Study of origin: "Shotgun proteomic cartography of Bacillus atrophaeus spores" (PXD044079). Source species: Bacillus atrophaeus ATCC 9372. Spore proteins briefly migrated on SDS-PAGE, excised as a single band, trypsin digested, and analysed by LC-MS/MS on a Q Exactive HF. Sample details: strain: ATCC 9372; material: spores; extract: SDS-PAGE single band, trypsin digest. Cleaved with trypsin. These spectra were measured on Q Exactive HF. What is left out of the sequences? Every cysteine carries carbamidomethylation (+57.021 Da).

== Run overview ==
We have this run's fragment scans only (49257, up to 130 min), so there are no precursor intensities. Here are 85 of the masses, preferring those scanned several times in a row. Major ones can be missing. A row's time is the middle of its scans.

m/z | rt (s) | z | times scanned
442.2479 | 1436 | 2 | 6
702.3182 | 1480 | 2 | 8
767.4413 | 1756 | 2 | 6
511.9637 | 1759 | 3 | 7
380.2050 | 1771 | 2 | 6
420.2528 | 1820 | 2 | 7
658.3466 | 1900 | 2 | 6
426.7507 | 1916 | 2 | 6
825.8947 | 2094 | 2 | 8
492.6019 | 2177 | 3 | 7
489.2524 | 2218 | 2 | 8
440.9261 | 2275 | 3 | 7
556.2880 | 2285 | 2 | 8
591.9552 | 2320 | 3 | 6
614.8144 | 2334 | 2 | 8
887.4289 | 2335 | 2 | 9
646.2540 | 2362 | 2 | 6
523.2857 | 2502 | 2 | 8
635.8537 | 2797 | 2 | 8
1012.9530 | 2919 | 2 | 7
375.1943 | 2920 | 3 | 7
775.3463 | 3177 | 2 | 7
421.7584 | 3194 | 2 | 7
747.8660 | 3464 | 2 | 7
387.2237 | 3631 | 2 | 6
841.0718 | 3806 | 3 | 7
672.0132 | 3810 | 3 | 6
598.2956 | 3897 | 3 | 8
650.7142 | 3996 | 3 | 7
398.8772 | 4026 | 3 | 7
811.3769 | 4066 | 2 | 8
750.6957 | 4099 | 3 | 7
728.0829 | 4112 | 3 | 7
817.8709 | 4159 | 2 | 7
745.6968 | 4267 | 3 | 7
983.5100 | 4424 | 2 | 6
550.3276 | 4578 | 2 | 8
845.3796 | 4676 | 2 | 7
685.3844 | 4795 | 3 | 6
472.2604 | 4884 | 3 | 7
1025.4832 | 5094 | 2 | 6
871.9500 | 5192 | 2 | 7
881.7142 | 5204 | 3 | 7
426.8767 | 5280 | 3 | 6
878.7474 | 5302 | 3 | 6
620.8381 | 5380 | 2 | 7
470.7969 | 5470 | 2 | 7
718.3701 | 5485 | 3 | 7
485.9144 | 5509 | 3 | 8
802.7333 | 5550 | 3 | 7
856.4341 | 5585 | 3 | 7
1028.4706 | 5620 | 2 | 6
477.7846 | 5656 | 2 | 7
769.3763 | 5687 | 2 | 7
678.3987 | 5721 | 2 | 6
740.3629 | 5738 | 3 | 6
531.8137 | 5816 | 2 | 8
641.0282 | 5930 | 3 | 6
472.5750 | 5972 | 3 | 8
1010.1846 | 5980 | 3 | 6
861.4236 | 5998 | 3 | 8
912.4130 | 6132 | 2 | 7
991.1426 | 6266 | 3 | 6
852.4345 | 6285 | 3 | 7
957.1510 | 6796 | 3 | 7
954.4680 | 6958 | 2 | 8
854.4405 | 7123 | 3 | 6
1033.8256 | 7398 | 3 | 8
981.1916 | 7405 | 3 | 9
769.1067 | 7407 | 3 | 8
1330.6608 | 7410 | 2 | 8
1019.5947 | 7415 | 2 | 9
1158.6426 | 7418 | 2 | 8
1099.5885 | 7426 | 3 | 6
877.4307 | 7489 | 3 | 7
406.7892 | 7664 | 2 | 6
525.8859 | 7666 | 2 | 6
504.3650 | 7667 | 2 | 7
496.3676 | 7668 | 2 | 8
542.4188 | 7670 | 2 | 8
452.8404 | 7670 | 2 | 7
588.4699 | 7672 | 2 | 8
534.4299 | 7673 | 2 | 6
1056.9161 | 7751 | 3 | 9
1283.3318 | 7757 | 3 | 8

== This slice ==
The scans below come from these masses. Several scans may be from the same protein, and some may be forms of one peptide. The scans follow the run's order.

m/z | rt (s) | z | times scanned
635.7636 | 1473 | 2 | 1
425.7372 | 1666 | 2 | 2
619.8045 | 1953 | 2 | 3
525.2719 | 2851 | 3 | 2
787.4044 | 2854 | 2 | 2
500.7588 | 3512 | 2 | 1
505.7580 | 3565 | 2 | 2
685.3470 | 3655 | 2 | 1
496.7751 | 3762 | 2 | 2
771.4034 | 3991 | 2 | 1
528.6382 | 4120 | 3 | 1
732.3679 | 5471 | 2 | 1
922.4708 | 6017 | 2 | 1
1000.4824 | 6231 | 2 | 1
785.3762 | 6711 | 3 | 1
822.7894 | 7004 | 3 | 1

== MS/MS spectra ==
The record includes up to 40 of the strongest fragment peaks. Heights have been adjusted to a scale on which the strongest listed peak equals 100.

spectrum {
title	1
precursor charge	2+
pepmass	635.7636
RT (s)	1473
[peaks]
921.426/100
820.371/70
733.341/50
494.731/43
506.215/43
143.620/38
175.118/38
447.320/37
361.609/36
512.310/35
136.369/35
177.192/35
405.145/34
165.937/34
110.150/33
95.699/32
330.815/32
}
Putative IDs:
1. SDM(+15.99)TSNLDESR	secure
Matched peaks: 175.12: y1; 506.22: y4; 733.34: y6; 820.37: y7; 921.43: y8

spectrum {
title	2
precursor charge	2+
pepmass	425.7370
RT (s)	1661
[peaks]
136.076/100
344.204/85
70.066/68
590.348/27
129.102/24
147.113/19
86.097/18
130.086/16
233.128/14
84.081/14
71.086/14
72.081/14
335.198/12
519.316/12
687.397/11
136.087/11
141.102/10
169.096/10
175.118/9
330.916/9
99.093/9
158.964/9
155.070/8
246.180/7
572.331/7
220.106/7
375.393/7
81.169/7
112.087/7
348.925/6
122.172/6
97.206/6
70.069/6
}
Putative IDs:
1. YPATTAVK	secure
Matched peaks: 70.07: immonium P; 72.08: immonium V; 84.08: immonium K-NH3; 129.10: y1-H2O; 130.09: y1-NH3; 136.08: immonium Y; 141.10: internal PA-CO; 147.11: y1; 169.10: internal PA; 233.13: a2; 246.18: y2; 335.20: y7-H2O++; 344.20: y7++; 519.32: y5; 572.33: y6-H2O; 590.35: y6; 687.40: y7

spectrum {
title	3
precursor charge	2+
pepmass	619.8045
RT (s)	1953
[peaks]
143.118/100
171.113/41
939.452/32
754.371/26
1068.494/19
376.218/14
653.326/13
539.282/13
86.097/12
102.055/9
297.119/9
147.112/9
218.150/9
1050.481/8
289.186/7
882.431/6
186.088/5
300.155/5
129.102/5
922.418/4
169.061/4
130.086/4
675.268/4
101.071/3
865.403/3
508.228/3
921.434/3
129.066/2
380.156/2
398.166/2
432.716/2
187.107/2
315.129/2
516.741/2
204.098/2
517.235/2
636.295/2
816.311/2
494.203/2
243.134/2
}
Putative IDs:
1. GIEGQTNYSAAK	secure
Matched peaks: 86.10: immonium L/I; 101.07: immonium Q; 102.06: immonium E; 129.10: y1-H2O; 130.09: y1-NH3; 143.12: a2; 147.11: y1; 171.11: b2; 186.09: internal GQ; 218.15: y2; 243.13: internal IE; 289.19: y3; 297.12: internal EGQ-H2O; 300.16: b3; 315.13: internal EGQ; 376.22: y4; 432.72: y8-H2O++; 539.28: y5; 636.30: y6-NH3; 653.33: y6; 754.37: y7; 865.40: y8-NH3; 882.43: y8; 921.43: y9-H2O; 922.42: y9-NH3; 939.45: y9; 1050.48: y10-H2O; 1068.49: y10

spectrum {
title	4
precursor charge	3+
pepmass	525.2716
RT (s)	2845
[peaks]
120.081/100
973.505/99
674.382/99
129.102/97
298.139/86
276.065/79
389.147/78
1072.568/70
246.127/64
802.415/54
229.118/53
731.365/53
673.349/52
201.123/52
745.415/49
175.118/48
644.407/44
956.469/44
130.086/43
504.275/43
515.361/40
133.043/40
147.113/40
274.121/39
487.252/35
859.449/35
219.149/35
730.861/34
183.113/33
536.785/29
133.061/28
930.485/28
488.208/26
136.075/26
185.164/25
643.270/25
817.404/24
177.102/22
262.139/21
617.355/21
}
Putative IDs:
1. IDCLVNNAGINKDK	secure
Matched peaks: 129.10: y1-H2O; 130.09: y1-NH3; 133.04: immonium C(cam); 147.11: y1; 201.12: a2; 229.12: b2; 246.13: internal CL-CO; 262.14: y2; 274.12: internal CL; 276.07: internal DC; 389.15: b3; 487.25: y9++; 504.28: y4; 536.79: y10++; 617.36: y5; 673.35: y12++; 674.38: y6; 730.86: y13++; 731.37: y13++ isotope; 745.42: y7; 859.45: y8; 956.47: y9-NH3; 973.51: y9; 1072.57: y10
Further peaks fit a co-eluting peptide: SGVGKSETALELVKR, 3+, precursor 525.30. Ions: 175.12: y1; 515.36: y4; 644.41: y5; 817.40: b9; 930.49: b10

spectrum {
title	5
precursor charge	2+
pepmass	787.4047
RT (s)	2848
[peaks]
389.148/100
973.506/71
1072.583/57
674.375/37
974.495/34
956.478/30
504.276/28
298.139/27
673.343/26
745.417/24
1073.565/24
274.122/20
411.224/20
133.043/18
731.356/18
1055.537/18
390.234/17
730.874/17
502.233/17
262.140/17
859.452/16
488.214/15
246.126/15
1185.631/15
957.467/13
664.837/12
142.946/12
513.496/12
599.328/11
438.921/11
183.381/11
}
The same neutral mass as scan 4, at another charge and at about the same time. The peaks in common include scan 4's y2, y4, y6, y7, y8, y9, y10 and y12++.
Putative IDs:
1. IDCLVNNAGINKDK	secure
Matched peaks: 133.04: immonium C(cam); 246.13: internal CL-CO; 262.14: y2; 274.12: internal CL; 389.15: b3; 390.23: y3; 488.21: internal DCLV; 502.23: b4; 504.28: y4; 664.84: y12-NH3++; 673.34: y12++; 674.38: y6; 745.42: y7; 859.45: y8; 956.48: y9-NH3; 973.51: y9; 1055.54: y10-NH3; 1072.58: y10

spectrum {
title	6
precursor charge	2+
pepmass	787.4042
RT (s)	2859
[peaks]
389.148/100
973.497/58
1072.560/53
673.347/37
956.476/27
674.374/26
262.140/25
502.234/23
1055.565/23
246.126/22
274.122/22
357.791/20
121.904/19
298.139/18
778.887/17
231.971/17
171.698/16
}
Same neutral mass as scan 4, at another charge and at about the same time. Shared peaks include that scan's b3, y2, y6, y9, y10 and y12++.
Putative IDs:
1. IDCLVNNAGINKDK	probable
Matched peaks: 246.13: internal CL-CO; 262.14: y2; 274.12: internal CL; 389.15: b3; 502.23: b4; 673.35: y12++; 674.37: y6; 778.89: prec-NH3++; 956.48: y9-NH3; 973.50: y9; 1055.57: y10-NH3; 1072.56: y10

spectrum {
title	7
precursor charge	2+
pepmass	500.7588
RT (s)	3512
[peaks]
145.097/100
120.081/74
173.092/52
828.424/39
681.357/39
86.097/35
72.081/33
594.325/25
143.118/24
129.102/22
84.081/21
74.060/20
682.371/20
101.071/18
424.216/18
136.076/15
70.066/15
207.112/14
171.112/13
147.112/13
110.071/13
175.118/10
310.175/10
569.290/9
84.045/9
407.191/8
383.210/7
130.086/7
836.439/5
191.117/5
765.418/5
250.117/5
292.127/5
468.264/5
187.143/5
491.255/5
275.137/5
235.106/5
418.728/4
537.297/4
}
Putative IDs:
1. TAFSGINYK	secure
Matched peaks: 74.06: a1; 84.08: immonium K-NH3; 86.10: immonium L/I; 120.08: immonium F; 129.10: y1-H2O; 130.09: y1-NH3; 136.08: immonium Y; 143.12: internal GI-CO; 145.10: a2; 147.11: y1; 171.11: internal GI; 173.09: b2; 207.11: internal FS-CO; 235.11: internal FS; 292.13: internal FSG; 310.18: y2; 407.19: b4; 424.22: y3; 537.30: y4; 594.33: y5; 681.36: y6; 828.42: y7

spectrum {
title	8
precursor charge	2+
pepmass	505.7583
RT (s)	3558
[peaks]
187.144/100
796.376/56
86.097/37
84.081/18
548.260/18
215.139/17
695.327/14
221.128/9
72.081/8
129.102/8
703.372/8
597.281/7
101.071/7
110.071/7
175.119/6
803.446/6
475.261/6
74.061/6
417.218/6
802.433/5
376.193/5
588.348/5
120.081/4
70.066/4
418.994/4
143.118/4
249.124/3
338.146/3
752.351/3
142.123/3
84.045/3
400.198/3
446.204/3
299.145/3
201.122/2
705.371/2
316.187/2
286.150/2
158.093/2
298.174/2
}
Putative IDs:
1. TITFMNQR	secure
Matched peaks: 74.06: a1; 84.05: immonium Q-NH3; 86.10: immonium L/I; 101.07: immonium Q; 120.08: immonium F; 158.09: y1-NH3; 175.12: y1; 187.14: a2; 215.14: b2; 221.13: internal TF-CO; 249.12: internal TF; 286.15: y2-NH3; 298.17: b3-H2O; 316.19: b3; 400.20: y3-NH3; 417.22: y3; 548.26: y4; 695.33: y5; 796.38: y6
Further peaks fit a co-eluting peptide: KMAEHIVDLVSNR, 3+, precursor 504.61. Ions: 376.19: y3; 475.26: y4; 588.35: y5; 597.28: b5; 703.37: y6

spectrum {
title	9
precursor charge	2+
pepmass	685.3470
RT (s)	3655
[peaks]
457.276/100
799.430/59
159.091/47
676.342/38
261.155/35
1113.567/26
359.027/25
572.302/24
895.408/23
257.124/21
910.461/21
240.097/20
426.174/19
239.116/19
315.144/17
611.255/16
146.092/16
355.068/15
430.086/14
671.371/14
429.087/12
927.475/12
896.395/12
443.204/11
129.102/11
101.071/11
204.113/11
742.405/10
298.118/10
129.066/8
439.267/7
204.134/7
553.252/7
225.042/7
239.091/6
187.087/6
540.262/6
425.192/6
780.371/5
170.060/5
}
Putative IDs:
1. QQWQGAVDPVGGK	secure
Matched peaks: 101.07: a1; 129.07: internal GA; 129.10: y1-H2O; 159.09: immonium W; 204.13: y2; 239.12: b2-H2O; 240.10: b2-NH3; 257.12: b2; 261.16: y3; 315.14: internal QW; 425.19: b3-H2O; 426.17: b3-NH3; 443.20: b3; 457.28: y5; 553.25: b4-H2O; 572.30: y6; 611.26: b5-NH3; 671.37: y7; 676.34: prec-H2O++; 742.41: y8; 780.37: b7-H2O; 799.43: y9; 895.41: b8-H2O; 896.40: b8-NH3; 910.46: y10-NH3; 1113.57: y11

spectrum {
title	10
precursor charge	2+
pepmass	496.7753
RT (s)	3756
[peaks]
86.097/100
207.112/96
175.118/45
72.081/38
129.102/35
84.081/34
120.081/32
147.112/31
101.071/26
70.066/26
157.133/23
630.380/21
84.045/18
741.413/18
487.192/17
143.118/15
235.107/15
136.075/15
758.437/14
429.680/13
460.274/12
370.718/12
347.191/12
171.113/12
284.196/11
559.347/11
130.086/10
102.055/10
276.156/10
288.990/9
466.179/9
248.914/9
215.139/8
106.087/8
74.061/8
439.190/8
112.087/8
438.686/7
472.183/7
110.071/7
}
Putative IDs:
1. SFQAVLAEK	secure
Matched peaks: 72.08: immonium V; 84.05: immonium E-H2O; 84.08: immonium K-NH3; 86.10: immonium L/I; 101.07: immonium Q; 102.06: immonium E; 120.08: immonium F; 129.10: y1-H2O; 130.09: y1-NH3; 143.12: internal AV-CO; 147.11: y1; 171.11: internal AV; 207.11: a2; 235.11: b2; 276.16: y2; 284.20: internal AVL; 347.19: y3; 370.72: y7-H2O++; 460.27: y4; 559.35: y5; 630.38: y6; 741.41: y7-NH3; 758.44: y7

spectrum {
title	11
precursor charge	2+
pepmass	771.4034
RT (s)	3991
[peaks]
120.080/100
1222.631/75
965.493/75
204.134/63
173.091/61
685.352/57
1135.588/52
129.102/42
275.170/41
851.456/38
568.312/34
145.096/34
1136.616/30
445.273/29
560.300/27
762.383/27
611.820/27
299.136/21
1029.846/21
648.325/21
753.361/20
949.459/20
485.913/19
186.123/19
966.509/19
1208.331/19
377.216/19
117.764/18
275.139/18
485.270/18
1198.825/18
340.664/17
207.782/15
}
Against scan 7, this peptide measures about 541.29 Da heavier. Recurring here: that scan's b2. Shifted by that mass: that scan's y2 to 851.46 (y8 here), y3 to 965.49 (y9 here), y6 to 1222.63 (y12 here).
Putative IDs:
1. TAFSGINYKDGLAGK	secure
Matched peaks: 120.08: immonium F; 129.10: y1-H2O; 145.10: a2; 173.09: b2; 186.12: y2-H2O; 204.13: y2; 275.17: y3; 445.27: y5; 560.30: y6; 568.31: y11++; 611.82: y12++; 685.35: y13++; 762.38: prec-H2O++; 851.46: y8; 965.49: y9; 1135.59: y11; 1222.63: y12

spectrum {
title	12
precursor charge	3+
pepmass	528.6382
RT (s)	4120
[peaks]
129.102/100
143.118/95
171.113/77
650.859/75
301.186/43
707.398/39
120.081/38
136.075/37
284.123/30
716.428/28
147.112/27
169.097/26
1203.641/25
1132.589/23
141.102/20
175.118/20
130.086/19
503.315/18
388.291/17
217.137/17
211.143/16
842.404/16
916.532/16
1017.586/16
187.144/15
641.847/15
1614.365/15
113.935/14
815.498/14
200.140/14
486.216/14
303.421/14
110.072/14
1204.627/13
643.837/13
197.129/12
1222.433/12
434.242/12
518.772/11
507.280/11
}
Putative IDs:
1. AVLPADTTVNVDIKK	secure
Matched peaks: 129.10: y1-H2O; 130.09: y1-NH3; 141.10: internal PA-CO; 143.12: a2; 147.11: y1; 169.10: internal PA; 171.11: b2; 211.14: internal LP; 284.12: internal PAD; 388.29: y3; 434.24: y12+++; 486.22: internal PADTT; 503.32: y4; 641.85: y12-H2O++; 650.86: y12++; 707.40: y13++; 716.43: y6; 815.50: y7; 916.53: y8; 1017.59: y9; 1203.64: y11

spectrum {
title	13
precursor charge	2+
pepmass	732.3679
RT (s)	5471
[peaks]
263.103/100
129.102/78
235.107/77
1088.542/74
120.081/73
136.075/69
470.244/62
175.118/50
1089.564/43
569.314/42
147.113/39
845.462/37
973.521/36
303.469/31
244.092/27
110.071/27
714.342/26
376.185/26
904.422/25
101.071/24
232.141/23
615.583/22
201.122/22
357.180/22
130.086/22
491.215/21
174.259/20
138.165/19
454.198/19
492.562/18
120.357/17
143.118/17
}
Putative IDs:
1. DFIDQIYVTHGR	secure
Matched peaks: 101.07: immonium Q; 110.07: immonium H; 120.08: immonium F; 136.08: immonium Y; 175.12: y1; 201.12: internal VT; 232.14: y2; 235.11: a2; 244.09: internal DQ; 263.10: b2; 376.19: b3; 470.24: y4; 491.22: b4; 569.31: y5; 714.34: b6-H2O; 845.46: y7; 973.52: y8; 1088.54: y9

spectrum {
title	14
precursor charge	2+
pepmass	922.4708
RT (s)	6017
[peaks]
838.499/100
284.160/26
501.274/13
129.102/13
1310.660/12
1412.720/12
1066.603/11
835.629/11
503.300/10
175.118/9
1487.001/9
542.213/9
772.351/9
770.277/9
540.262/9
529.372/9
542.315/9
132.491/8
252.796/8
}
Putative IDs:
1. VTTMTDEDLPPDGVLIK	probable
Matched peaks: 129.10: y1-H2O; 284.16: b3-H2O; 529.37: y5; 838.50: y8; 1066.60: y10; 1310.66: y12

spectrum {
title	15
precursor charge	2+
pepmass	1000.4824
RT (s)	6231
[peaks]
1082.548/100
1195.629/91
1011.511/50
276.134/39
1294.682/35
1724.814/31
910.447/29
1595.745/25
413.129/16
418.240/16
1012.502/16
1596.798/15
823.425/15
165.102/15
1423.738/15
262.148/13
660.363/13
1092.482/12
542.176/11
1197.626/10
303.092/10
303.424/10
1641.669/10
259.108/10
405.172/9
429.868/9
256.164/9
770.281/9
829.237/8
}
Putative IDs:
1. FQEGDEVIATSYELGVSR	secure
Matched peaks: 259.11: b2-NH3; 262.15: y2; 276.13: b2; 405.17: b3; 418.24: y4; 660.36: y6; 823.43: y7; 910.45: y8; 1011.51: y9; 1082.55: y10; 1195.63: y11; 1294.68: y12; 1423.74: y13; 1724.81: y16

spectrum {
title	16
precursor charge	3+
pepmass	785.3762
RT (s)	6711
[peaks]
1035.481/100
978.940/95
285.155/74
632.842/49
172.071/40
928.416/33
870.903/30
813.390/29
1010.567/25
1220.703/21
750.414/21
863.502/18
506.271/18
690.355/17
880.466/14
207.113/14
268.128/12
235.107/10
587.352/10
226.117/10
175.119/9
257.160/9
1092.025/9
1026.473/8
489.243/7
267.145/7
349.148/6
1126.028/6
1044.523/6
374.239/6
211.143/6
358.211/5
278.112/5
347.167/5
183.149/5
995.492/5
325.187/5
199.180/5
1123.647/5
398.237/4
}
Putative IDs:
1. NGLLTDDMDDLRDFQVPYAR	probable
Matched peaks: 172.07: b2; 175.12: y1; 207.11: internal YA-CO; 235.11: internal YA; 257.16: a3; 267.15: b3-H2O; 268.13: b3-NH3; 285.16: b3; 325.19: internal QVP; 398.24: b4; 489.24: y4-NH3; 506.27: y4; 632.84: y10++; 690.36: y11++; 813.39: y13++; 870.90: y14++; 880.47: y7; 928.42: y15++; 978.94: y16++; 995.49: y8; 1026.47: y17-H2O++; 1035.48: y17++; 1092.03: y18++

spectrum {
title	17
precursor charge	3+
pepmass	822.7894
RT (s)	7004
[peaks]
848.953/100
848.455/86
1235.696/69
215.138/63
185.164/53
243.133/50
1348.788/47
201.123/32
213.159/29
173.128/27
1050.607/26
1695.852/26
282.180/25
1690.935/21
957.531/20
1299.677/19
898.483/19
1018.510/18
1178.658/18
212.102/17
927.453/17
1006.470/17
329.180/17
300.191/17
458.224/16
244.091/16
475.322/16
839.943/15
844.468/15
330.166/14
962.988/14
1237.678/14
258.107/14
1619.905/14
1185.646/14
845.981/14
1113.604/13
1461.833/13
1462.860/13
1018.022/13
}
Putative IDs:
1. VISLQEVPDALNDILENKIQGR picked at isotope +2	probable
Matched peaks: 185.16: a2; 213.16: b2; 282.18: b3-H2O; 300.19: b3; 329.18: internal SLQ; 458.22: internal SLQE; 839.94: y15-NH3++; 844.47: y7; 848.46: y15++; 848.95: y15++ isotope; 957.53: y8; 1018.02: y18-NH3++; 1185.65: y10; 1299.68: y11

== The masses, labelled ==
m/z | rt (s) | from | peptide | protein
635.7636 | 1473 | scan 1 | SDM(+15.99)TSNLDESR | 3-oxoacyl-(Acyl-carrier-protein) reductase (A0ABM5LTX5)
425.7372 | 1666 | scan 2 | YPATTAVK | 3-oxoacyl-(Acyl-carrier-protein) reductase (A0ABM5LTX5)
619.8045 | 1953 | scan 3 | GIEGQTNYSAAK | 3-oxoacyl-(Acyl-carrier-protein) reductase (A0ABM5LTX5)
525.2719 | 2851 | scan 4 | IDCLVNNAGINKDK | 3-oxoacyl-(Acyl-carrier-protein) reductase (A0ABM5LTX5)
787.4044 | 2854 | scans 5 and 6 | IDCLVNNAGINKDK | 3-oxoacyl-(Acyl-carrier-protein) reductase (A0ABM5LTX5)
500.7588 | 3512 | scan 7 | TAFSGINYK | Oxidoreductase (A0ABM5LUQ6)
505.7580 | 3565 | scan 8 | TITFMNQR | 3-oxoacyl-(Acyl-carrier-protein) reductase (A0ABM5LTX5)
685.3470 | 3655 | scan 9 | QQWQGAVDPVGGK | Oxidoreductase (A0ABM5LUQ6)
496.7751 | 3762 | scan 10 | SFQAVLAEK | Oxidoreductase (A0ABM5LUQ6)
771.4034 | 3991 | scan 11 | TAFSGINYKDGLAGK | Oxidoreductase (A0ABM5LUQ6)
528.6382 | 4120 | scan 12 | AVLPADTTVNVDIKK | Germination protein gerM (A0ABM5LZQ8)
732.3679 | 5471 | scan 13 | DFIDQIYVTHGR | 3-oxoacyl-(Acyl-carrier-protein) reductase (A0ABM5LTX5)
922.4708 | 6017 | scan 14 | VTTMTDEDLPPDGVLIK | Oxidoreductase (A0ABM5LUQ6)
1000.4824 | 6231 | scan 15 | FQEGDEVIATSYELGVSR | Oxidoreductase (A0ABM5LUQ6)
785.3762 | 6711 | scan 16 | NGLLTDDMDDLRDFQVPYAR | Malate dehydrogenase (A0ABM5M063)
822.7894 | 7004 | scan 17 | VISLQEVPDALNDILENKIQGR picked at isotope +2 | Oxidoreductase (A0ABM5LUQ6)

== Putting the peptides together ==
- Scans 1, 2, 3, 4, 5, 6, 8 and 13: 6 peptides of 3-oxoacyl-(Acyl-carrier-protein) reductase (BATR1942_00935, A0ABM5LTX5). These scans cover residues 47-54, 65-98, 141-152 and 183-193 of its 237 residues.
- Scans 7, 9, 10, 11, 14, 15 and 17: 7 peptides of Oxidoreductase (BATR1942_02770, A0ABM5LUQ6). These scans cover residues 4-12, 21-52, 81-98, 216-228 and 304-325 of its 330 residues.